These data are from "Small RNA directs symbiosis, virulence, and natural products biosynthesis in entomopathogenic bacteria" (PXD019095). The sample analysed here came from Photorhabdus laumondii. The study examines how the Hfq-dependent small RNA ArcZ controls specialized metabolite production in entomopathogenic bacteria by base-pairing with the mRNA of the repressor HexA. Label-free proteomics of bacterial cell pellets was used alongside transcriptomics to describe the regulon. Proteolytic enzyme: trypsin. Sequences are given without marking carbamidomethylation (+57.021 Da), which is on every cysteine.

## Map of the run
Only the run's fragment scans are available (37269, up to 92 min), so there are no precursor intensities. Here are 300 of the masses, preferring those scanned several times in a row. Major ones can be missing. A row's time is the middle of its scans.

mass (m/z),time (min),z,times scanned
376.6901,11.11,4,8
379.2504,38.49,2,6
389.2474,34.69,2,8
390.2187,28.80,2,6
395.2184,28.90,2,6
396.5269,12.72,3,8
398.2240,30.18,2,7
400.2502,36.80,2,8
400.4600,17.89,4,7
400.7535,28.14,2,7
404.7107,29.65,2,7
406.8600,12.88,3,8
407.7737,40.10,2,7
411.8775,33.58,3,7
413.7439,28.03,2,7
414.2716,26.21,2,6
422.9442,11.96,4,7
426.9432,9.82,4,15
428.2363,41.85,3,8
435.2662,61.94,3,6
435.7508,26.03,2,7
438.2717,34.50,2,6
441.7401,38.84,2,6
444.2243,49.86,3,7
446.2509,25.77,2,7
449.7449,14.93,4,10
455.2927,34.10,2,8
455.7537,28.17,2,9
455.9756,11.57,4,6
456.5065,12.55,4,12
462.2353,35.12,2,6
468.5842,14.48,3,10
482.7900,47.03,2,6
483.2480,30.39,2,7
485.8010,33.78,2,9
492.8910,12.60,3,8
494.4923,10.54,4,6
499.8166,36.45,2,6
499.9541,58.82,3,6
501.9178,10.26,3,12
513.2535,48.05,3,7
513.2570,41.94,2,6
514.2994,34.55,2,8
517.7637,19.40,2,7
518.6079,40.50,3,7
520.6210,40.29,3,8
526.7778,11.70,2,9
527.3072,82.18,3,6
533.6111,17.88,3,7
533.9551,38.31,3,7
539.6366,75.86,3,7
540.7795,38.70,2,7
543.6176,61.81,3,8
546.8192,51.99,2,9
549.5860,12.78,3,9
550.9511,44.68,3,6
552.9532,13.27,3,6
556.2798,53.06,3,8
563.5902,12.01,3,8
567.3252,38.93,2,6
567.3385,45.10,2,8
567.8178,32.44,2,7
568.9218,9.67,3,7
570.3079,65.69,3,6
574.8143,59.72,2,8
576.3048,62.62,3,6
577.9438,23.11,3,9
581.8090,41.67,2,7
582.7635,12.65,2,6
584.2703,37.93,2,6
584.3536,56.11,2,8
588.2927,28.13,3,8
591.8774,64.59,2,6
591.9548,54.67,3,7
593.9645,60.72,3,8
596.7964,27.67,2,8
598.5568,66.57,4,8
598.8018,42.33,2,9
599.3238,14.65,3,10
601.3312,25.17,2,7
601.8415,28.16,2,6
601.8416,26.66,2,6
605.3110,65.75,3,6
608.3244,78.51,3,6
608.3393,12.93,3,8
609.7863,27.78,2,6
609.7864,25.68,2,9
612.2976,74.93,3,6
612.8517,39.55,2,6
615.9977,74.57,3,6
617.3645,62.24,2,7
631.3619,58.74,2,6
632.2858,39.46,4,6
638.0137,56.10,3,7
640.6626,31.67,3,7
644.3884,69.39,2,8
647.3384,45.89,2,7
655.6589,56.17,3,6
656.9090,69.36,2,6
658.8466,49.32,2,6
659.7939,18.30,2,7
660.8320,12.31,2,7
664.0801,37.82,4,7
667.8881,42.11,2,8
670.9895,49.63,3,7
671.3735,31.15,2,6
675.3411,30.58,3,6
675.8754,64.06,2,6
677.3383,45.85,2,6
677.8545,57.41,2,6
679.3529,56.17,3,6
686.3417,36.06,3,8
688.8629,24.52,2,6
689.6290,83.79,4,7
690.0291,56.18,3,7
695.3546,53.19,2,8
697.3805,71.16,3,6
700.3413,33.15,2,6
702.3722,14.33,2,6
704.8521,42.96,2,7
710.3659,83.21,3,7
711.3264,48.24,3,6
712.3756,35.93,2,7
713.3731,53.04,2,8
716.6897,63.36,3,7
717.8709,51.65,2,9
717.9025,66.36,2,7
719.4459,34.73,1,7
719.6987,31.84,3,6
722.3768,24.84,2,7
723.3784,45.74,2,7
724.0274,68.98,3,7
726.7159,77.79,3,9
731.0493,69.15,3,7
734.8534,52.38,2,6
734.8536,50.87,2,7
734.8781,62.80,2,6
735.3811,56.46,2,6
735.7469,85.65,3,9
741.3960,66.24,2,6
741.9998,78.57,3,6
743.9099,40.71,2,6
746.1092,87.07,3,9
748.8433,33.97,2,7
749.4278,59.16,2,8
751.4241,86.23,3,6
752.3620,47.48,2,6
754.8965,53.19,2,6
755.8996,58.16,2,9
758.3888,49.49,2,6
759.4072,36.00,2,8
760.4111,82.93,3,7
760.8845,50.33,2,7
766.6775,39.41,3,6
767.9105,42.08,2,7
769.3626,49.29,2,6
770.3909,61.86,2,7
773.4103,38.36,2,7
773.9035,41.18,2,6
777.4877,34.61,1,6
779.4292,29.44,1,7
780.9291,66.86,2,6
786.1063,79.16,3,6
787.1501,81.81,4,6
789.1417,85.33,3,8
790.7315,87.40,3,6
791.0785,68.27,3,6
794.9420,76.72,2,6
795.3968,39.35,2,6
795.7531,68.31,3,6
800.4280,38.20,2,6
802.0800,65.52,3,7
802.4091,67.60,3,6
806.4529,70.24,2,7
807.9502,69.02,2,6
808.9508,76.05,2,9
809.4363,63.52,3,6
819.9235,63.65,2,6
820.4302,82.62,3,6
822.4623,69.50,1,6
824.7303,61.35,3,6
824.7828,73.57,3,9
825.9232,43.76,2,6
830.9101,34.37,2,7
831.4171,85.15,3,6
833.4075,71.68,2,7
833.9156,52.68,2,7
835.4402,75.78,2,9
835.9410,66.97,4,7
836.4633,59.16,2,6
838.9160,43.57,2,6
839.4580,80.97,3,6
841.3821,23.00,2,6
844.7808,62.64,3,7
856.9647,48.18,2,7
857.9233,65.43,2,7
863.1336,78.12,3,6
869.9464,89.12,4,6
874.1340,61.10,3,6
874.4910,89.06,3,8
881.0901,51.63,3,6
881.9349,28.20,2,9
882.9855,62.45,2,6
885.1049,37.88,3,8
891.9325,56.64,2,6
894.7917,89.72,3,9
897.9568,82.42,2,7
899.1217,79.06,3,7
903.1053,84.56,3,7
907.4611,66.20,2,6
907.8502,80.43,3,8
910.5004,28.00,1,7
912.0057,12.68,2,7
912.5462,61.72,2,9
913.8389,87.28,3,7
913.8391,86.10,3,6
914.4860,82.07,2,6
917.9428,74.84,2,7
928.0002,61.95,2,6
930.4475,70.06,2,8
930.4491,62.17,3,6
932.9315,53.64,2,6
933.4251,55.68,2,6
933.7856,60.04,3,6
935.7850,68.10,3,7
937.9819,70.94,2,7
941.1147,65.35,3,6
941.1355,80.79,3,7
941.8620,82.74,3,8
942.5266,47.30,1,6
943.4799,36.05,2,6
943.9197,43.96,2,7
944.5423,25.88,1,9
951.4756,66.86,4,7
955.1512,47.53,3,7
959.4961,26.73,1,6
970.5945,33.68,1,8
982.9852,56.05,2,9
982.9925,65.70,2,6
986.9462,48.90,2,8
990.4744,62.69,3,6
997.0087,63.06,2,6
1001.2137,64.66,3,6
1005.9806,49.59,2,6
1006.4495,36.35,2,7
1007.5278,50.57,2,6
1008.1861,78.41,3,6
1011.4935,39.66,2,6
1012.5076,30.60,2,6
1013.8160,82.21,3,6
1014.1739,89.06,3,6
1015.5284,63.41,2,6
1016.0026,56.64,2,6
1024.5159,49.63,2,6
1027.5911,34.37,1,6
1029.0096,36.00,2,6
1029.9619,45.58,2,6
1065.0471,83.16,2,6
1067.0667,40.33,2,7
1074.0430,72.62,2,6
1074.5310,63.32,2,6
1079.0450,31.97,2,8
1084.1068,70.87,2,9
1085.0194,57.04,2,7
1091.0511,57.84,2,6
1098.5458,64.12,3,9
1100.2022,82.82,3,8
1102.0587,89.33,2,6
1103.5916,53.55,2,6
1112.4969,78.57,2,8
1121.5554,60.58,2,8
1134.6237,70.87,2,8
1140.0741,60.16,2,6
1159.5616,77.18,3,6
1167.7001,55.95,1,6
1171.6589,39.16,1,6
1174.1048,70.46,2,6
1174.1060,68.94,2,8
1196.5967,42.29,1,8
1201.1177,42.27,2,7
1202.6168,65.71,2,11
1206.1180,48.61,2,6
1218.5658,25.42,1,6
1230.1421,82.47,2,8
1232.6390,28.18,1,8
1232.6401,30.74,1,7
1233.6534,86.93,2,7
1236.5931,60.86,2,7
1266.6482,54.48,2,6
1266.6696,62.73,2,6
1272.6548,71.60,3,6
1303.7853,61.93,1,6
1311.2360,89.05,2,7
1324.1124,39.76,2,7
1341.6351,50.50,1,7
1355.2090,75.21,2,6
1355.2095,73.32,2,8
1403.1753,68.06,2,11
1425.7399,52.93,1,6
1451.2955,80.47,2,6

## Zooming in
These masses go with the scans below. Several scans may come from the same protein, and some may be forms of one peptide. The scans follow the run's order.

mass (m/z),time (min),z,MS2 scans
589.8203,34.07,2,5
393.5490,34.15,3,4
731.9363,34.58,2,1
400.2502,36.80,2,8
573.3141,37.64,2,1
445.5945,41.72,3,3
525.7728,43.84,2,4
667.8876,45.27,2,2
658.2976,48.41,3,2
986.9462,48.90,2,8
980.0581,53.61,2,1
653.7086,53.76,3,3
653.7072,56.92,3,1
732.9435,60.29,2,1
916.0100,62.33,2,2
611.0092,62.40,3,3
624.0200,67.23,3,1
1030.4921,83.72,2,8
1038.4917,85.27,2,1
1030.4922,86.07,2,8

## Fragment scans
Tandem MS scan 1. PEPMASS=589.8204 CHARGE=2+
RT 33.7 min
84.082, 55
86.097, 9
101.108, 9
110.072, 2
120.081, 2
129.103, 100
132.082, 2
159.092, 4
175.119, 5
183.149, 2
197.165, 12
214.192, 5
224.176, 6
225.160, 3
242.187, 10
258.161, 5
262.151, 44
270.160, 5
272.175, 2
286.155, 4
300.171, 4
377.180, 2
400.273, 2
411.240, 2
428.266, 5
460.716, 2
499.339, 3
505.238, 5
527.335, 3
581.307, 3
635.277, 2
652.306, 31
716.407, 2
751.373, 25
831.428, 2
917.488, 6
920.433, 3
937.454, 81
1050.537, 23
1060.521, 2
Top candidate: KIWVFQDSR 99%
From: Uncharacterized protein (GPY51_05945, A0A6L9JHU2)
Ion assignments:
175.119  y1
262.151  y2
377.180  y3
505.238  y4
652.306  y5
751.373  y6
937.454  y7
1050.537  y8
242.187  b2
428.266  b3
527.335  b4
917.488  b7
635.277  y5-NH3
920.433  y7-NH3
460.716  y7-NH3^2
224.176  b2-H2O
225.160  b2-NH3
411.240  b3-NH3
101.108  a1
214.192  a2
400.273  a3
499.339  a4
581.307  p-NH3^2
258.161  int(WV-CO)
272.175  int(IW-CO)
286.155  int(WV)
300.171  int(IW)
84.082  immonium K-NH3
86.097  immonium L/I
120.081  immonium F
159.092  immonium W

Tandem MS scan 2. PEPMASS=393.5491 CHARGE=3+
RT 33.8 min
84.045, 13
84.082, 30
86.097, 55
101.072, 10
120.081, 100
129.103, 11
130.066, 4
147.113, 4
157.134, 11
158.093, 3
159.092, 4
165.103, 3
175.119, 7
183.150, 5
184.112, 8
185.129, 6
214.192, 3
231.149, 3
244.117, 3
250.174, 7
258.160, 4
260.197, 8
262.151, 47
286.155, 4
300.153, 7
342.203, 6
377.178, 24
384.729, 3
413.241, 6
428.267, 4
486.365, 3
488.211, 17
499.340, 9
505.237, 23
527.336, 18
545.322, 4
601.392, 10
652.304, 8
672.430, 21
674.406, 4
The same neutral mass as scan 1, at another charge and at about the same time. Recurring here: that scan's b3, b4, y1, y2, y3, y4 and y5.
Top candidate: KIWVFQDSR 99%
From: Uncharacterized protein (GPY51_05945, A0A6L9JHU2)
Ion assignments:
175.119  y1
262.151  y2
377.178  y3
505.237  y4
652.304  y5
428.267  b3
527.336  b4
674.406  b5
158.093  y1-NH3
488.211  y4-NH3
244.117  y4-H2O^2
214.192  a2
499.340  a4
258.160  int(WV-CO)
286.155  int(WV)
84.045  immonium Q-NH3
84.082  immonium K-NH3
86.097  immonium L/I
101.072  immonium Q
120.081  immonium F
159.092  immonium W
Further peaks fit a co-eluting peptide: IADIIIK/2 at m/z 393.26, with y1 147.113, b2 185.129, y2 260.197, b3 300.153, b4 413.241, y4 486.365, y5 601.392, y6 672.430

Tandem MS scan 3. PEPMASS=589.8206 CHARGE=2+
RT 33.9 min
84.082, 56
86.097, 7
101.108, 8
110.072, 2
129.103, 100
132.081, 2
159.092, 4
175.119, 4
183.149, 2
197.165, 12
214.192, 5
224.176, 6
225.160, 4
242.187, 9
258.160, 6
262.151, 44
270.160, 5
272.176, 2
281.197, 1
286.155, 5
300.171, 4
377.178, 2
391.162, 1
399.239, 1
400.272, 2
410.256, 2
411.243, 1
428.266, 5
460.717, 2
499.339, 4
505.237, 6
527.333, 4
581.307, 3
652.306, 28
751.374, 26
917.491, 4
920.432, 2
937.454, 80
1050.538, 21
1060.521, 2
Same precursor as scan 1 and at about the same time. The peaks in common include that scan's y1, y2, y3, y4, y5, y6, y7 and y8.
Top candidate: KIWVFQDSR 99%
From: Uncharacterized protein (GPY51_05945, A0A6L9JHU2)
Ion assignments:
175.119  y1
262.151  y2
377.178  y3
505.237  y4
652.306  y5
751.374  y6
937.454  y7
1050.538  y8
242.187  b2
428.266  b3
527.333  b4
917.491  b7
920.432  y7-NH3
460.717  y7-NH3^2
224.176  b2-H2O
225.160  b2-NH3
410.256  b3-H2O
411.243  b3-NH3
101.108  a1
214.192  a2
400.272  a3
499.339  a4
581.307  p-NH3^2
258.160  int(WV-CO)
272.176  int(IW-CO)
286.155  int(WV)
300.171  int(IW)
391.162  int(FQD)
399.239  int(IWV)
84.082  immonium K-NH3
86.097  immonium L/I
159.092  immonium W

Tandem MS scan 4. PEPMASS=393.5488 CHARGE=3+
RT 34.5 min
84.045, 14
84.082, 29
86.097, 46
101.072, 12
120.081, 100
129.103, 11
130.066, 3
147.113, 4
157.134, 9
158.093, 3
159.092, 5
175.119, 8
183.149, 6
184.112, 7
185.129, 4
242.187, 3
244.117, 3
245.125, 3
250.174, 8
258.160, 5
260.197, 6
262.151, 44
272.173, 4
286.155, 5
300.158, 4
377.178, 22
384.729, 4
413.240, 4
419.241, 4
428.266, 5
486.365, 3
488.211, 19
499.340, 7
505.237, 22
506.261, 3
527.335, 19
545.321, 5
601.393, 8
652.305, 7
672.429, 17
The same precursor as scan 2. Shared peaks include that scan's b3, b4, y1, y2, y3, y4 and y5.
Top candidate: KIWVFQDSR 99%
From: Uncharacterized protein (GPY51_05945, A0A6L9JHU2)
Ion assignments:
175.119  y1
262.151  y2
377.178  y3
505.237  y4
652.305  y5
242.187  b2
428.266  b3
527.335  b4
158.093  y1-NH3
245.125  y2-NH3
488.211  y4-NH3
244.117  y4-H2O^2
499.340  a4
258.160  int(WV-CO)
286.155  int(WV)
84.045  immonium Q-NH3
84.082  immonium K-NH3
86.097  immonium L/I
101.072  immonium Q
120.081  immonium F
159.092  immonium W

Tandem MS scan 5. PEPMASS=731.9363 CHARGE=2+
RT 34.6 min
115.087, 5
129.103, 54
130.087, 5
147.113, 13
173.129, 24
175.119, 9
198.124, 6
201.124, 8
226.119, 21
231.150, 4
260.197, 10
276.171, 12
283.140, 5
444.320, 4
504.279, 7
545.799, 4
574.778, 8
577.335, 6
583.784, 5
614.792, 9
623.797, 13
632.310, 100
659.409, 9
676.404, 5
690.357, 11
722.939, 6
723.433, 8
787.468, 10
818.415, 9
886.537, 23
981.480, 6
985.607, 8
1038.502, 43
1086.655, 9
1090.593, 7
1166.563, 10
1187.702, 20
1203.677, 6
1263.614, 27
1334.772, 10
Top candidate: FTTVVQSQALLKK 60%
From: Uncharacterized protein (GPY51_05945, A0A6L9JHU2), if the peptide is right
Ion assignments:
147.113  y1
129.103  y1-H2O
130.087  y1-NH3
722.939  p-H2O^2
723.433  p-NH3^2
Further peaks fit a co-eluting peptide: TVPQGYQWTVER/2 at m/z 732.37, with y1 175.119, b2 201.124, y4 504.279, y5 690.357, y6 818.415, y7 981.480, y8 1038.502, y9 1166.563, y10 1263.614

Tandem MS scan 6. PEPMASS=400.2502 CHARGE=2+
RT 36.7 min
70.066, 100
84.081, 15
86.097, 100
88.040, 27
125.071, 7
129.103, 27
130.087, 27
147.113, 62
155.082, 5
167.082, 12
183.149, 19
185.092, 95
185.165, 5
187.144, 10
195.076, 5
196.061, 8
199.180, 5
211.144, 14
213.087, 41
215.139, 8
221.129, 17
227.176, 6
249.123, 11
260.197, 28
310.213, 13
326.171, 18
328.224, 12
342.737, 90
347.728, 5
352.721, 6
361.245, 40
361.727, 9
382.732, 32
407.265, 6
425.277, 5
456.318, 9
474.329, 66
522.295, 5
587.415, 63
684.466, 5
Top candidate: DPLLTIK 99%
From: Uncharacterized protein (GPY51_05945, A0A6L9JHU2)
Ion assignments:
147.113  y1
260.197  y2
361.245  y3
474.329  y4
587.415  y5
684.466  y6
342.737  y6^2
213.087  b2
326.171  b3
129.103  y1-H2O
130.087  y1-NH3
456.318  y4-H2O
195.076  b2-H2O
522.295  b5-H2O
88.040  a1
185.092  a2
183.149  int(PL-CO)
187.144  int(LT-CO)
199.180  int(LL-CO)
211.144  int(PL)
215.139  int(LT)
227.176  int(LL)
310.213  int(LLT-H2O)
328.224  int(LLT)
425.277  int(PLLT)
70.066  immonium P
84.081  immonium K-NH3
86.097  immonium L/I

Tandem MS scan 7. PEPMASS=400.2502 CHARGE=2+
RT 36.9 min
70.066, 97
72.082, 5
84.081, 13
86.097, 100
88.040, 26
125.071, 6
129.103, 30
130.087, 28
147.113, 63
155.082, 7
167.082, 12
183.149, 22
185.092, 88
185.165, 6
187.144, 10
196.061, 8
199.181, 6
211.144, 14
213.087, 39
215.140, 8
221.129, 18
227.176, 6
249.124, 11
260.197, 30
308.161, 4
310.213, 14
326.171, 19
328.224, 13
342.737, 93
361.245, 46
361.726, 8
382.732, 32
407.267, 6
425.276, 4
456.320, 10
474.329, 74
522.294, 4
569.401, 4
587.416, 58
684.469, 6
The same precursor as scan 6 and at about the same time. Shared peaks include that scan's b3, y1, y2, y3, y4, y5, y6 and y6^2.
Top candidate: DPLLTIK 99%
From: Uncharacterized protein (GPY51_05945, A0A6L9JHU2)
Ion assignments:
147.113  y1
260.197  y2
361.245  y3
474.329  y4
587.416  y5
684.469  y6
342.737  y6^2
213.087  b2
326.171  b3
129.103  y1-H2O
130.087  y1-NH3
456.320  y4-H2O
569.401  y5-H2O
308.161  b3-H2O
522.294  b5-H2O
88.040  a1
185.092  a2
183.149  int(PL-CO)
187.144  int(LT-CO)
199.181  int(LL-CO)
211.144  int(PL)
215.140  int(LT)
227.176  int(LL)
310.213  int(LLT-H2O)
328.224  int(LLT)
425.276  int(PLLT)
70.066  immonium P
84.081  immonium K-NH3
86.097  immonium L/I

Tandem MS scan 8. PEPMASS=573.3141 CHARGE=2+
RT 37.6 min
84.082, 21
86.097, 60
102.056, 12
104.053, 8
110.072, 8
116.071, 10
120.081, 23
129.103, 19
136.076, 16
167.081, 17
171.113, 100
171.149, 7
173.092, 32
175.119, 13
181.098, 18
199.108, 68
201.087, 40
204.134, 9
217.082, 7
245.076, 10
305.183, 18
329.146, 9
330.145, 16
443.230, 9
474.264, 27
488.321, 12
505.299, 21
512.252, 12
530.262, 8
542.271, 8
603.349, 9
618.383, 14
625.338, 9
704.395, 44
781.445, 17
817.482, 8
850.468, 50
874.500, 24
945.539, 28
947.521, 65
Top candidate: AEAGITDSLLR 99%
From: Cystathionine gamma-synthase (metB, A0A6L9JLD8)
Ion assignments:
175.119  y1
488.321  y4
603.349  y5
704.395  y6
817.482  y7
874.500  y8
945.539  y9
201.087  b2
329.146  b4
173.092  a2
86.097  immonium L/I
102.056  immonium E

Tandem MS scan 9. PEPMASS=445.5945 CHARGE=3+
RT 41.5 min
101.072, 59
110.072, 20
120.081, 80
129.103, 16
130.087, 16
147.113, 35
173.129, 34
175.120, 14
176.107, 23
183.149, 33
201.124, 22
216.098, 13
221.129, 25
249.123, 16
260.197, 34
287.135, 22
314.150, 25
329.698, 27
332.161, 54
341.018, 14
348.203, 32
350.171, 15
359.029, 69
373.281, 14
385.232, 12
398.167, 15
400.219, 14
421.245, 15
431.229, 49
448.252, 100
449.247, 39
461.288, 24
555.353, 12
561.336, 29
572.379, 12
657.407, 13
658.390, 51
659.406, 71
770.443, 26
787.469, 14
Top candidate: FTTVVQSQALLK 99%
From: Uncharacterized protein (GPY51_05945, A0A6L9JHU2)
Ion assignments:
147.113  y1
260.197  y2
373.281  y3
572.379  y5
659.406  y6
787.469  y7
249.123  b2
350.171  b3
129.103  y1-H2O
130.087  y1-NH3
555.353  y5-NH3
770.443  y7-NH3
385.232  y7-H2O^2
332.161  b3-H2O
431.229  b4-H2O
221.129  a2
173.129  int(TV-CO)
201.124  int(TV)
216.098  int(QS)
287.135  int(SQA)
400.219  int(SQAL)
101.072  immonium Q
120.081  immonium F

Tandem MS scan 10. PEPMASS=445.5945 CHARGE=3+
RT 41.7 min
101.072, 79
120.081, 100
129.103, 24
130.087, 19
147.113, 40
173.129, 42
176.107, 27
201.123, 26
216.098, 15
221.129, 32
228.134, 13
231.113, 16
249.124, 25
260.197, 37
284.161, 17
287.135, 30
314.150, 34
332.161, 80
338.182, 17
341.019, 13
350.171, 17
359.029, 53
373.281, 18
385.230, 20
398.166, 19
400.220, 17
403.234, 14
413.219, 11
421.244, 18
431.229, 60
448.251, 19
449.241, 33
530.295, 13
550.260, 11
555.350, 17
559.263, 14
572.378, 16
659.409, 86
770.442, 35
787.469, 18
Same precursor as scan 9 and at about the same time. The peaks in common include that scan's b2, b3, y1, y2, y3, y5, y6 and y7.
Top candidate: FTTVVQSQALLK 99%
From: Uncharacterized protein (GPY51_05945, A0A6L9JHU2)
Ion assignments:
147.113  y1
260.197  y2
373.281  y3
572.378  y5
659.409  y6
787.469  y7
249.124  b2
350.171  b3
449.241  b4
129.103  y1-H2O
130.087  y1-NH3
555.350  y5-NH3
770.442  y7-NH3
385.230  y7-H2O^2
231.113  b2-H2O
332.161  b3-H2O
431.229  b4-H2O
530.295  b5-H2O
221.129  a2
421.244  a4
173.129  int(TV-CO)
201.123  int(TV)
216.098  int(QS)
228.134  int(VQ)
287.135  int(SQA)
400.220  int(SQAL)
101.072  immonium Q
120.081  immonium F

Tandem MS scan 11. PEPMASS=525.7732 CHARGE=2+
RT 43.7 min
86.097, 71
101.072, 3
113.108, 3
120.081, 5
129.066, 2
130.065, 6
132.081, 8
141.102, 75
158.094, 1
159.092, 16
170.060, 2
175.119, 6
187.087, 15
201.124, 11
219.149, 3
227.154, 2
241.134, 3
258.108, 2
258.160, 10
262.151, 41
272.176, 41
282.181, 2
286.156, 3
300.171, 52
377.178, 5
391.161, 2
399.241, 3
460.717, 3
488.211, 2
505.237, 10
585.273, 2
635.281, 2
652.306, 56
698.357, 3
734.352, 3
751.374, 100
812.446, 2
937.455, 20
Against scan 4, the neutral mass is about 128.09 Da lighter. Shared peaks include that scan's y1, y2, y3, y4 and y5. Shifted by that mass: scan 4's b3 to 300.171 (b2 here), b4 to 399.241 (b3 here).
Top candidate: IWVFQDSR 99%
From: Uncharacterized protein (GPY51_05945, A0A6L9JHU2)
Ion assignments:
175.119  y1
262.151  y2
377.178  y3
505.237  y4
652.306  y5
751.374  y6
937.455  y7
300.171  b2
399.241  b3
158.094  y1-NH3
488.211  y4-NH3
635.281  y5-NH3
734.352  y6-NH3
460.717  y7-NH3^2
272.176  a2
258.160  int(WV-CO)
286.156  int(WV)
391.161  int(FQD)
86.097  immonium L/I
101.072  immonium Q
120.081  immonium F
159.092  immonium W

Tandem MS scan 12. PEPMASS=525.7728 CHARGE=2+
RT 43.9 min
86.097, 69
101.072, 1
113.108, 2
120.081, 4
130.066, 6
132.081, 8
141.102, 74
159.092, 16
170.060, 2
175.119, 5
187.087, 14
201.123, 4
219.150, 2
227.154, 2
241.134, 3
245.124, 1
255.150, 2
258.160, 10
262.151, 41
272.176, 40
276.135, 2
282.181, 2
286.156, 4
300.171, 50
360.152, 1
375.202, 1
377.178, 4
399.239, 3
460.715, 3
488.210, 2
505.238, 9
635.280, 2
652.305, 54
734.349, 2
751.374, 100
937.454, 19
The same precursor as scan 11 and at about the same time. The peaks in common include that scan's b3, y1, y2, y3, y4, y5, y6 and y7.
Top candidate: IWVFQDSR 99%
From: Uncharacterized protein (GPY51_05945, A0A6L9JHU2)
Ion assignments:
175.119  y1
262.151  y2
377.178  y3
505.238  y4
652.305  y5
751.374  y6
937.454  y7
300.171  b2
399.239  b3
245.124  y2-NH3
360.152  y3-NH3
488.210  y4-NH3
635.280  y5-NH3
734.349  y6-NH3
460.715  y7-NH3^2
272.176  a2
258.160  int(WV-CO)
276.135  int(FQ)
286.156  int(WV)
375.202  int(VFQ)
86.097  immonium L/I
101.072  immonium Q
120.081  immonium F
159.092  immonium W

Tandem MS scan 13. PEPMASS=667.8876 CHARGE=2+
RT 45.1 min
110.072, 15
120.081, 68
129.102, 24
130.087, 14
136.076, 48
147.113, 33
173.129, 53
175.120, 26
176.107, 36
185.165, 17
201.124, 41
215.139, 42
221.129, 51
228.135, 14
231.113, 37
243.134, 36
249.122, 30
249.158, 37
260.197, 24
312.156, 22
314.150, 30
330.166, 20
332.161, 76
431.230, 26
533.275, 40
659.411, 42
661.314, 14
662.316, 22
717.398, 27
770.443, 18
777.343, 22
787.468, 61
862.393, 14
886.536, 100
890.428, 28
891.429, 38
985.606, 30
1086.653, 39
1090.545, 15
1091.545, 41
Same neutral mass as scan 9, at another charge, but 4 min later. The peaks in common include that scan's b2, y1, y2, y6 and y7.
Top candidate: FTTVVQSQALLK 99%
From: Uncharacterized protein (GPY51_05945, A0A6L9JHU2)
Ion assignments:
147.113  y1
260.197  y2
659.411  y6
787.468  y7
886.536  y8
985.606  y9
1086.653  y10
249.122  b2
129.102  y1-H2O
130.087  y1-NH3
770.443  y7-NH3
231.113  b2-H2O
332.161  b3-H2O
431.230  b4-H2O
221.129  a2
173.129  int(TV-CO)
201.124  int(TV)
228.135  int(VQ)
120.081  immonium F

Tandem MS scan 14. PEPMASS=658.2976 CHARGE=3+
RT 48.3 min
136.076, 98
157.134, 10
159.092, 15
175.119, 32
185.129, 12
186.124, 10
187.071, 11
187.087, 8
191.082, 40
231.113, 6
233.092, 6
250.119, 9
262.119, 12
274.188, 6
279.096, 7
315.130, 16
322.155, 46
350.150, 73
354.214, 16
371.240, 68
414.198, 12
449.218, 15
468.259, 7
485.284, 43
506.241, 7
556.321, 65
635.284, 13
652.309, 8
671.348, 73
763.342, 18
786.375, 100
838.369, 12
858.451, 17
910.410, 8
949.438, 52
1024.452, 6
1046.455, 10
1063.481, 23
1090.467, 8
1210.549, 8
Top candidate: YWVGEQFNYDDANPVR 99%
From: Uncharacterized protein (GPY51_05945, A0A6L9JHU2)
Ion assignments:
175.119  y1
274.188  y2
371.240  y3
186.124  y3^2
485.284  y4
556.321  y5
671.348  y6
786.375  y7
949.438  y8
1063.481  y9
1210.549  y10
350.150  b2
449.218  b3
506.241  b4
635.284  b5
763.342  b6
910.410  b7
1024.452  b8
354.214  y3-NH3
468.259  y4-NH3
1046.455  y9-NH3
322.155  a2
187.071  int(GE)
262.119  int(FN)
279.096  int(YD)
315.130  int(GEQ)
414.198  int(VGEQ)
136.076  immonium Y
159.092  immonium W

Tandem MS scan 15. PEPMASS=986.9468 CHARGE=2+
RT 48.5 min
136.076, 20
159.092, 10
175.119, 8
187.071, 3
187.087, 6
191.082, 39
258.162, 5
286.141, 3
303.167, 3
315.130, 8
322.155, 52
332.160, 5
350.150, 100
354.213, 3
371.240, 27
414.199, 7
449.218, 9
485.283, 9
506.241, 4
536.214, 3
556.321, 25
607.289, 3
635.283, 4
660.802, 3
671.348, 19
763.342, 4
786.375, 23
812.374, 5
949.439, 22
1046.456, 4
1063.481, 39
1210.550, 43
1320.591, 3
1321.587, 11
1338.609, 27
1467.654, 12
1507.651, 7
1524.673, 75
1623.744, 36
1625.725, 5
The same neutral mass as scan 14, in a different charge state and at about the same time. Recurring here: scan 14's y3, y4, y5, y6, y7, y8, y9 and y10.
Top candidate: YWVGEQFNYDDANPVR 99%
From: Uncharacterized protein (GPY51_05945, A0A6L9JHU2)
Ion assignments:
175.119  y1
371.240  y3
485.283  y4
556.321  y5
671.348  y6
786.375  y7
949.439  y8
1063.481  y9
1210.550  y10
1338.609  y11
1467.654  y12
1524.673  y13
1623.744  y14
812.374  y14^2
350.150  b2
449.218  b3
506.241  b4
635.283  b5
763.342  b6
354.213  y3-NH3
1046.456  y9-NH3
1320.591  y11-H2O
1321.587  y11-NH3
660.802  y11-H2O^2
1507.651  y13-NH3
322.155  a2
607.289  a5
187.071  int(GE)
286.141  int(VGE)
315.130  int(GEQ)
414.199  int(VGEQ)
136.076  immonium Y
159.092  immonium W

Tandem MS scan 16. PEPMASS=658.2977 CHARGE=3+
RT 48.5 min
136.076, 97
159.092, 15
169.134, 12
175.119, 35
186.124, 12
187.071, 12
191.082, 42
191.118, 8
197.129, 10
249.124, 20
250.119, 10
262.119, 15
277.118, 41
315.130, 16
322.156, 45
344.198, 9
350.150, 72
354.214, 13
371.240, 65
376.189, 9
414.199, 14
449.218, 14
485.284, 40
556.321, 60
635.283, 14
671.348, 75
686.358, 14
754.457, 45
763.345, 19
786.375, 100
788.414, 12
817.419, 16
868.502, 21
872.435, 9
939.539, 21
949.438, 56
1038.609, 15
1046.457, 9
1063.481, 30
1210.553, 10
Same precursor as scan 14 and at about the same time. Shared peaks include scan 14's y3^2, y4, y5, y6, y7, y8, y9 and y10.
Top candidate: YWVGEQFNYDDANPVR 99%
From: Uncharacterized protein (GPY51_05945, A0A6L9JHU2)
Ion assignments:
175.119  y1
371.240  y3
186.124  y3^2
485.284  y4
556.321  y5
671.348  y6
786.375  y7
949.438  y8
1063.481  y9
1210.553  y10
350.150  b2
449.218  b3
635.283  b5
763.345  b6
354.214  y3-NH3
1046.457  y9-NH3
322.156  a2
169.134  int(PV-CO)
187.071  int(GE)
197.129  int(PV)
262.119  int(FN)
315.130  int(GEQ)
414.199  int(VGEQ)
136.076  immonium Y
159.092  immonium W

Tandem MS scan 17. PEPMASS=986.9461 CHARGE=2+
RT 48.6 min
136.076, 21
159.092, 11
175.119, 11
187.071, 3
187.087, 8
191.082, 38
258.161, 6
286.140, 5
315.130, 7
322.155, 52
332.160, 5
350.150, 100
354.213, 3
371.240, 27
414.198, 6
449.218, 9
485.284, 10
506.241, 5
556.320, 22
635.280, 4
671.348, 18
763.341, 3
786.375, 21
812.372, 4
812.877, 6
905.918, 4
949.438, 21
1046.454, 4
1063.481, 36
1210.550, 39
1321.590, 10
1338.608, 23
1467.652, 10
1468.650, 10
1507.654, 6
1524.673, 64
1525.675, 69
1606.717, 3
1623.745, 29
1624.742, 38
The same precursor as scan 15 and at about the same time. Shared peaks include that scan's y8, y9, y10, y11, y12, y13, y14 and y14^2.
Top candidate: YWVGEQFNYDDANPVR 99%
From: Uncharacterized protein (GPY51_05945, A0A6L9JHU2)
Ion assignments:
175.119  y1
371.240  y3
485.284  y4
556.320  y5
671.348  y6
786.375  y7
949.438  y8
1063.481  y9
1210.550  y10
1338.608  y11
1467.652  y12
1524.673  y13
1623.745  y14
812.372  y14^2
350.150  b2
449.218  b3
506.241  b4
635.280  b5
763.341  b6
354.213  y3-NH3
1046.454  y9-NH3
1321.590  y11-NH3
1507.654  y13-NH3
1606.717  y14-NH3
322.155  a2
187.071  int(GE)
286.140  int(VGE)
315.130  int(GEQ)
414.198  int(VGEQ)
136.076  immonium Y
159.092  immonium W
812.877  y14^2 iso1
1468.650  y12 iso1
1525.675  y13 iso1
1624.742  y14 iso1

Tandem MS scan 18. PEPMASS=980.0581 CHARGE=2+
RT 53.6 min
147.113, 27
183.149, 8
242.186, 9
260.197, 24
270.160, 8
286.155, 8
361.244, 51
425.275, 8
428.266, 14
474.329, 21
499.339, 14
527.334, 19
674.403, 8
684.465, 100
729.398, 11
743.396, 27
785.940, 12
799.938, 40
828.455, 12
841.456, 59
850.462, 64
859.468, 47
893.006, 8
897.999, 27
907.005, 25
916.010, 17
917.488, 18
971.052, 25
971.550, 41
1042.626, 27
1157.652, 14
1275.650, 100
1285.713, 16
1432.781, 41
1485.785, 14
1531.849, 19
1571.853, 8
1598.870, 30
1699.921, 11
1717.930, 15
Relative to scan 3, the neutral mass is about 780.47 Da heavier. Shared peaks include that scan's b2, b3, b4 and b7. Shifted by that mass: scan 3's y2 to 1042.626 (y9 here), y3 to 1157.652 (y10 here), y4 to 1285.713 (y11 here), y5 to 1432.781 (y12 here), y6 to 1531.849 (y13 here).
Top candidate: KIWVFQDSRDPLLTIK 99%
From: Uncharacterized protein (GPY51_05945, A0A6L9JHU2)
Ion assignments:
147.113  y1
260.197  y2
361.244  y3
474.329  y4
684.465  y6
1042.626  y9
1157.652  y10
1285.713  y11
1432.781  y12
1531.849  y13
1717.930  y14
859.468  y14^2
916.010  y15^2
242.186  b2
428.266  b3
527.334  b4
674.403  b5
917.488  b7
1275.650  b10
1485.785  b12
743.396  b12^2
1598.870  b13
799.938  b13^2
1699.921  b14
850.462  b14^2
907.005  b15^2
841.456  b14-H2O^2
897.999  b15-H2O^2
499.339  a4
971.052  p-H2O^2
971.550  p-NH3^2
286.155  int(WV)
425.275  int(PLLT)

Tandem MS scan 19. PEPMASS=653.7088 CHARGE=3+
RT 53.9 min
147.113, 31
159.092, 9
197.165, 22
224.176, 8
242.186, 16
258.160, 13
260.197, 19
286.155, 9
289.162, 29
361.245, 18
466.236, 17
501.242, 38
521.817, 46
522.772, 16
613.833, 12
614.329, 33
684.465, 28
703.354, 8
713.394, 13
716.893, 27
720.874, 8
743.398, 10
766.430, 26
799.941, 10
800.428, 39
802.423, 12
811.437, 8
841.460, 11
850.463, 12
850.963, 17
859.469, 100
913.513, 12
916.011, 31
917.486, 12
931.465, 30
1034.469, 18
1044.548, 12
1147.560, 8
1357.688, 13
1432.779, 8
Same neutral mass as scan 18, at another charge and at about the same time. Recurring here: scan 18's b14^2, y1, y2, y3, y6, y12, y14^2 and y15^2.
Top candidate: KIWVFQDSRDPLLTIK 99%
From: Uncharacterized protein (GPY51_05945, A0A6L9JHU2)
Ion assignments:
147.113  y1
260.197  y2
361.245  y3
684.465  y6
521.817  y9^2
1432.779  y12
716.893  y12^2
766.430  y13^2
859.469  y14^2
916.011  y15^2
242.186  b2
917.486  b7
743.398  b12^2
799.941  b13^2
850.463  b14^2
850.963  y14-NH3^2
224.176  b2-H2O
841.460  b14-H2O^2
258.160  int(WV-CO)
286.155  int(WV)
159.092  immonium W

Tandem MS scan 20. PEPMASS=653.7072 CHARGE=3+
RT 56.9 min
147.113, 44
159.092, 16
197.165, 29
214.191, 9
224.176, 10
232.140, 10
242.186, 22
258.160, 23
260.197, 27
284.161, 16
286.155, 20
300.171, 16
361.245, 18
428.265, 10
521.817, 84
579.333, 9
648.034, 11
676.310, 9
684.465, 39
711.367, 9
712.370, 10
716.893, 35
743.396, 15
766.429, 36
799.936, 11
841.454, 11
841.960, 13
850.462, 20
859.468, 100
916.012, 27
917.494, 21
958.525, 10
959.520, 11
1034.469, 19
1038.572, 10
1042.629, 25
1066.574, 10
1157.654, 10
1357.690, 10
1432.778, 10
Same neutral mass as scan 18, at another charge, but 3 min later. Recurring here: that scan's y2, y3, y6, y9, y10, y12, y14^2 and y15^2.
Top candidate: KIWVFQDSRDPLLTIK 99%
From: Uncharacterized protein (GPY51_05945, A0A6L9JHU2)
Ion assignments:
147.113  y1
260.197  y2
361.245  y3
684.465  y6
1042.629  y9
521.817  y9^2
1157.654  y10
579.333  y10^2
1432.778  y12
716.893  y12^2
766.429  y13^2
859.468  y14^2
916.012  y15^2
242.186  b2
428.265  b3
917.494  b7
743.396  b12^2
799.936  b13^2
850.462  b14^2
224.176  b2-H2O
841.454  b14-H2O^2
214.191  a2
648.034  p-NH3^3
258.160  int(WV-CO)
286.155  int(WV)
300.171  int(IW)
159.092  immonium W
841.960  b14-H2O^2 iso1

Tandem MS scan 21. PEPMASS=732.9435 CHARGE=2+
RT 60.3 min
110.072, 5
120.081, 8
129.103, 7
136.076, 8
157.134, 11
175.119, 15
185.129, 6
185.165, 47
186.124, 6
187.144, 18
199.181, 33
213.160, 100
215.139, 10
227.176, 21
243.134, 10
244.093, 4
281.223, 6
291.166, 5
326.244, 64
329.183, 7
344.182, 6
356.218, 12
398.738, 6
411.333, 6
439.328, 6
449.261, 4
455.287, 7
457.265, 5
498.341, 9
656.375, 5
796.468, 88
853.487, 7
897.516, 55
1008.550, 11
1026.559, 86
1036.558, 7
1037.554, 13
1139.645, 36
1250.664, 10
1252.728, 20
Top candidate: LVLIETPSNPLLR 99%
From: Cystathionine gamma-synthase (metB, A0A6L9JLD8)
Ion assignments:
175.119  y1
498.341  y4
796.468  y7
398.738  y7^2
897.516  y8
449.261  y8^2
1026.559  y9
1139.645  y10
1252.728  y11
213.160  b2
326.244  b3
439.328  b4
1008.550  y9-H2O
185.165  a2
411.333  a4
199.181  int(LI-CO)
215.139  int(IE-CO)
227.176  int(LI)
243.134  int(IE)
344.182  int(IET)
356.218  int(LIE)
455.287  int(VLIE)
457.265  int(LIET)

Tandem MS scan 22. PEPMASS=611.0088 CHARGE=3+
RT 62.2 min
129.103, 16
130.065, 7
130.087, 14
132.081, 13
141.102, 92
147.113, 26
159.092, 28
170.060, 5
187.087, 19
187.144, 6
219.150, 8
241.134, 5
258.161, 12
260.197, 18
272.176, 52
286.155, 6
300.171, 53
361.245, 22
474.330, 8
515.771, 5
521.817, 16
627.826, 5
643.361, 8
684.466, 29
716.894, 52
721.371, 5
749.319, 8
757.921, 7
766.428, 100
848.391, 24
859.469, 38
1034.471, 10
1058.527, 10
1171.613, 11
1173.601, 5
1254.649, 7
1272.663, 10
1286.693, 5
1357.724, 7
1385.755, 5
Against scan 20, the neutral mass is about 128.10 Da lighter. The peaks in common include that scan's y1, y2, y3, y6, y9^2, y12^2, y13^2 and y14^2. Moved by the same mass: scan 20's b3 to 300.171 (b2 here).
Top candidate: IWVFQDSRDPLLTIK 99%
From: Uncharacterized protein (GPY51_05945, A0A6L9JHU2)
Ion assignments:
147.113  y1
260.197  y2
361.245  y3
474.330  y4
684.466  y6
521.817  y9^2
643.361  y11^2
716.894  y12^2
766.428  y13^2
859.469  y14^2
300.171  b2
129.103  y1-H2O
130.087  y1-NH3
757.921  y13-NH3^2
272.176  a2
258.161  int(WV-CO)
286.155  int(WV)
159.092  immonium W

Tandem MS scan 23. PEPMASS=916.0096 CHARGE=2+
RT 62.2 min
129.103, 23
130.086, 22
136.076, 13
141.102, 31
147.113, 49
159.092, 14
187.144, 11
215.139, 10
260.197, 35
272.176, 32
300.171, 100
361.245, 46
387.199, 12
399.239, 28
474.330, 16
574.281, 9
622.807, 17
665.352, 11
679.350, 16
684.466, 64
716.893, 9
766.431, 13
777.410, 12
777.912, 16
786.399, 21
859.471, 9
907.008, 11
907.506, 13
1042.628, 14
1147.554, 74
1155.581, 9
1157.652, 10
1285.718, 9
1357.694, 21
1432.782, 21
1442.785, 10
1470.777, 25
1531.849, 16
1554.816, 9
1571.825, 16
Same neutral mass as scan 22, at another charge and at about the same time. Recurring here: that scan's y1, y2, y3, y4, y6, y12^2, y13^2 and y14^2.
Top candidate: IWVFQDSRDPLLTIK 99%
From: Uncharacterized protein (GPY51_05945, A0A6L9JHU2)
Ion assignments:
147.113  y1
260.197  y2
361.245  y3
474.330  y4
684.466  y6
1042.628  y9
1157.652  y10
1285.718  y11
1432.782  y12
716.893  y12^2
1531.849  y13
766.431  y13^2
859.471  y14^2
300.171  b2
399.239  b3
1147.554  b9
574.281  b9^2
622.807  b10^2
1357.694  b11
679.350  b11^2
1470.777  b12
1571.825  b13
129.103  y1-H2O
130.086  y1-NH3
777.410  b13-H2O^2
272.176  a2
1442.785  a12
907.008  p-H2O^2
187.144  int(LT-CO)
215.139  int(LT)
159.092  immonium W
777.912  b13-H2O^2 iso1
907.506  p-H2O^2 iso1

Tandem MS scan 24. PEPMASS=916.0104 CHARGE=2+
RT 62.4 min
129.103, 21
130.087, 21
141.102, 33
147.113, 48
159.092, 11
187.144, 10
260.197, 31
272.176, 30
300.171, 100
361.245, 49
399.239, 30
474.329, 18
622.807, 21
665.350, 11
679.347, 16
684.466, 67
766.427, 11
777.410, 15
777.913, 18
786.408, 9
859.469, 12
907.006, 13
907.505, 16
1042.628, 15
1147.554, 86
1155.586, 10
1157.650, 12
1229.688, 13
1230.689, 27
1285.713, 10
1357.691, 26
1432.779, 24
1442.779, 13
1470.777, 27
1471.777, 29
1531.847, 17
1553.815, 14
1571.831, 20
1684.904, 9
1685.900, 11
Same precursor as scan 23 and at about the same time. Shared peaks include scan 23's y6, y9, y10, y11, y12, y13, y13^2 and y14^2.
Top candidate: IWVFQDSRDPLLTIK 99%
From: Uncharacterized protein (GPY51_05945, A0A6L9JHU2)
Ion assignments:
147.113  y1
260.197  y2
361.245  y3
474.329  y4
684.466  y6
1042.628  y9
1157.650  y10
1285.713  y11
1432.779  y12
1531.847  y13
766.427  y13^2
859.469  y14^2
300.171  b2
399.239  b3
1147.554  b9
622.807  b10^2
1357.691  b11
679.347  b11^2
1470.777  b12
1571.831  b13
786.408  b13^2
1684.904  b14
129.103  y1-H2O
130.087  y1-NH3
1553.815  b13-H2O
777.410  b13-H2O^2
272.176  a2
1442.779  a12
907.006  p-H2O^2
159.092  immonium W
777.913  b13-H2O^2 iso1
907.505  p-H2O^2 iso1
1471.777  b12 iso1
1685.900  b14 iso1

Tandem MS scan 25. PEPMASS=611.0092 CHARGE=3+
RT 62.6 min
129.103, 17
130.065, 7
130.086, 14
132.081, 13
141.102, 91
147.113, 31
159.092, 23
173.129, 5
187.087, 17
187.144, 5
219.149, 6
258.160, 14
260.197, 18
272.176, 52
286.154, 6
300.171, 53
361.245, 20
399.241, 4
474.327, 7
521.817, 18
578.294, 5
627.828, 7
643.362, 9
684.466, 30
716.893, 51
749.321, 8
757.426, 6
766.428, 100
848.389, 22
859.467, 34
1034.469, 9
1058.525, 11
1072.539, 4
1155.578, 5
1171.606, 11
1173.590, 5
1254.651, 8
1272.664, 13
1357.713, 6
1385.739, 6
The same neutral mass as scan 24, in a different charge state and at about the same time. Recurring here: scan 24's b3, y1, y2, y3, y4, y6, y13^2 and y14^2.
Top candidate: IWVFQDSRDPLLTIK 99%
From: Uncharacterized protein (GPY51_05945, A0A6L9JHU2)
Ion assignments:
147.113  y1
260.197  y2
361.245  y3
474.327  y4
684.466  y6
521.817  y9^2
643.362  y11^2
716.893  y12^2
766.428  y13^2
859.467  y14^2
300.171  b2
399.241  b3
129.103  y1-H2O
130.086  y1-NH3
757.426  y13-H2O^2
272.176  a2
258.160  int(WV-CO)
286.154  int(WV)
159.092  immonium W

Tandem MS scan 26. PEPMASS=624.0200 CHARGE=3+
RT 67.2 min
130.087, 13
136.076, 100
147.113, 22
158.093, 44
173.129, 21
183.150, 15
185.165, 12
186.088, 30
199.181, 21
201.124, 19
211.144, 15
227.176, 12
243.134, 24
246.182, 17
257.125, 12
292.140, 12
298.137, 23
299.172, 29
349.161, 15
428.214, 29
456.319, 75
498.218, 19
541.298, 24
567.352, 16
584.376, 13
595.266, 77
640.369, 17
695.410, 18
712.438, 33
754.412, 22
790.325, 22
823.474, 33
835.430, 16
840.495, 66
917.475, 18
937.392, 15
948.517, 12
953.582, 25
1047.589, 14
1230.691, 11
Top candidate: NALELVNYLQQQPLVK 99%
From: Cystathionine gamma-synthase (metB, A0A6L9JLD8)
Ion assignments:
147.113  y1
246.182  y2
456.319  y4
584.376  y5
712.438  y6
840.495  y7
953.582  y8
1230.691  y10
186.088  b2
299.172  b3
428.214  b4
541.298  b5
640.369  b6
754.412  b7
917.475  b8
130.087  y1-NH3
567.352  y5-NH3
695.410  y6-NH3
823.474  y7-NH3
158.093  a2
183.150  int(PL-CO)
211.144  int(PL)
243.134  int(LE)
257.125  int(QQ)
136.076  immonium Y

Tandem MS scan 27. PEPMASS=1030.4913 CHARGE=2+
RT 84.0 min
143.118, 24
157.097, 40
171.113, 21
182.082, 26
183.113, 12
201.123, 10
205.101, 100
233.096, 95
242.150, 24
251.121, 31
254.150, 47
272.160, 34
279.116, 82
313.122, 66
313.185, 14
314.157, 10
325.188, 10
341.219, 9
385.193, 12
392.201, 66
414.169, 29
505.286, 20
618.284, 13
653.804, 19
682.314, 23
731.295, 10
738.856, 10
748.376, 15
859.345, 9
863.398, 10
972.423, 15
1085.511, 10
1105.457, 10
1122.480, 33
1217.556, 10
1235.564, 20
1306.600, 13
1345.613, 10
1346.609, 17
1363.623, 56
Top candidate: FMIINEDSDGIAGIAVTMY 99%
From: Uncharacterized protein (GPY51_05945, A0A6L9JHU2)
Ion assignments:
182.082  y1
313.122  y2
414.169  y3
279.116  b2
392.201  b3
505.286  b4
748.376  b6
863.398  b7
1122.480  b10
1235.564  b11
1306.600  b12
1363.623  b13
1105.457  b10-NH3
1217.556  b11-H2O
1345.613  b13-H2O
251.121  a2
143.118  int(GI-CO)
171.113  int(GI)
183.113  int(VT-H2O)
201.123  int(VT)
205.101  int(TM-CO)
233.096  int(TM)
242.150  int(GIA)
254.150  int(AVT-H2O)
272.160  int(AVT)
313.185  int(AGIA)
341.219  int(IIN)
1346.609  b13-H2O iso1

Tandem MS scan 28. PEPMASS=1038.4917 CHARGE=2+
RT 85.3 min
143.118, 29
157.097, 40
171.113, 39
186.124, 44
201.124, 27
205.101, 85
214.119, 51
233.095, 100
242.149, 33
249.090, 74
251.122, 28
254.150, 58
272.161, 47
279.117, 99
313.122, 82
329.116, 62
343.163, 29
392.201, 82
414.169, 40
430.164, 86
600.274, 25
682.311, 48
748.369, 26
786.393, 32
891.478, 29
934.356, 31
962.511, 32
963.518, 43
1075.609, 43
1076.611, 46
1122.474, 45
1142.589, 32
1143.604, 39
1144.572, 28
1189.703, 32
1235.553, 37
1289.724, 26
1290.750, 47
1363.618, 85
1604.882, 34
Relative to scan 27, this peptide measures about 16.00 Da heavier. Shared peaks include that scan's b2, b3, b6, b10, b11 and b13. Shifted by that mass: that scan's y2 to 329.116, y3 to 430.164.
Top candidate: FMIINEDSDGIAGIAVTM[Oxidation]Y 99%
From: Uncharacterized protein (GPY51_05945, A0A6L9JHU2)
Ion assignments:
329.116  y2
430.164  y3
600.274  y5
279.117  b2
392.201  b3
748.369  b6
1122.474  b10
1235.553  b11
1363.618  b13
251.122  a2
242.149  int(GIA)
254.150  int(AVT-H2O)
272.161  int(AVT)

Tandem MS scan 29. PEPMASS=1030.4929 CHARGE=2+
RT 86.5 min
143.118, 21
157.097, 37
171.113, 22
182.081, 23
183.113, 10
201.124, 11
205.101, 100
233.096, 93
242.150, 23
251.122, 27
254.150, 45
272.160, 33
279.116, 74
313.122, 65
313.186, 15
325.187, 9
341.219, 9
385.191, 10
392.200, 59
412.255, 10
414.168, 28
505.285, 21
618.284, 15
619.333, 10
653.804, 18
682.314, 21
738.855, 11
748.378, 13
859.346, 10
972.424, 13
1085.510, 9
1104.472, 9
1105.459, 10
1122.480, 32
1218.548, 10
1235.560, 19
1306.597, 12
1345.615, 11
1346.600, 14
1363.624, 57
The same precursor as scan 27, but 3 min later. Recurring here: scan 27's b6, b10, b11, b12, b13, y1, y2 and y3.
Top candidate: FMIINEDSDGIAGIAVTMY 99%
From: Uncharacterized protein (GPY51_05945, A0A6L9JHU2)
Ion assignments:
182.081  y1
313.122  y2
414.168  y3
279.116  b2
392.200  b3
505.285  b4
619.333  b5
748.378  b6
1122.480  b10
1235.560  b11
1306.597  b12
1363.624  b13
1104.472  b10-H2O
1105.459  b10-NH3
1218.548  b11-NH3
1345.615  b13-H2O
1346.600  b13-NH3
251.122  a2
143.118  int(GI-CO)
171.113  int(GI)
183.113  int(VT-H2O)
201.124  int(VT)
205.101  int(TM-CO)
233.096  int(TM)
242.150  int(GIA)
254.150  int(AVT-H2O)
272.160  int(AVT)
313.186  int(AGIA)
341.219  int(IIN)

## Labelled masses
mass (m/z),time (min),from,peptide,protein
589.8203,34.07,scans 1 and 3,KIWVFQDSR,Uncharacterized protein (A0A6L9JHU2)
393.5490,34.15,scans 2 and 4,KIWVFQDSR,Uncharacterized protein (A0A6L9JHU2)
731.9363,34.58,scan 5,FTTVVQSQALLKK (uncertain),"Uncharacterized protein (A0A6L9JHU2), if the peptide is right"
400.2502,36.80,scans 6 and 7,DPLLTIK,Uncharacterized protein (A0A6L9JHU2)
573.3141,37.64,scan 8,AEAGITDSLLR,metB
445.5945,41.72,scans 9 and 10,FTTVVQSQALLK,Uncharacterized protein (A0A6L9JHU2)
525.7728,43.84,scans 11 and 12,IWVFQDSR,Uncharacterized protein (A0A6L9JHU2)
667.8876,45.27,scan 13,FTTVVQSQALLK,Uncharacterized protein (A0A6L9JHU2)
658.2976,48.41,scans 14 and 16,YWVGEQFNYDDANPVR,Uncharacterized protein (A0A6L9JHU2)
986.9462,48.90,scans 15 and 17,YWVGEQFNYDDANPVR,Uncharacterized protein (A0A6L9JHU2)
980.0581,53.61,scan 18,KIWVFQDSRDPLLTIK,Uncharacterized protein (A0A6L9JHU2)
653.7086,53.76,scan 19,KIWVFQDSRDPLLTIK,Uncharacterized protein (A0A6L9JHU2)
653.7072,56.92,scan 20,KIWVFQDSRDPLLTIK,Uncharacterized protein (A0A6L9JHU2)
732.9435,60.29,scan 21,LVLIETPSNPLLR,metB
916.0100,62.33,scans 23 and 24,IWVFQDSRDPLLTIK,Uncharacterized protein (A0A6L9JHU2)
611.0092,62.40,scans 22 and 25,IWVFQDSRDPLLTIK,Uncharacterized protein (A0A6L9JHU2)
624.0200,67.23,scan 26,NALELVNYLQQQPLVK,metB
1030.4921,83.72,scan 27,FMIINEDSDGIAGIAVTMY,Uncharacterized protein (A0A6L9JHU2)
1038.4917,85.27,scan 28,FMIINEDSDGIAGIAVTM[Oxidation]Y,Uncharacterized protein (A0A6L9JHU2)
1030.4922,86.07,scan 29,FMIINEDSDGIAGIAVTMY,Uncharacterized protein (A0A6L9JHU2)

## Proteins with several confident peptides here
- Scans 1, 2, 3, 4, 6, 7, 9, 10, 11, 12, 13, 14, 15, 16, 17, 18, 19, 20, 22, 23, 24, 25, 27, 28 and 29: 8 peptides of Uncharacterized protein (GPY51_05945, A0A6L9JHU2). These scans cover residues 78-121 and 131-149 of its 149 residues. Scan 5 may belong here too.
- Scans 8, 21 and 26: 3 peptides of Cystathionine gamma-synthase (metB, A0A6L9JLD8). These scans cover residues 140-152, 258-273 and 351-361 of its 386 residues.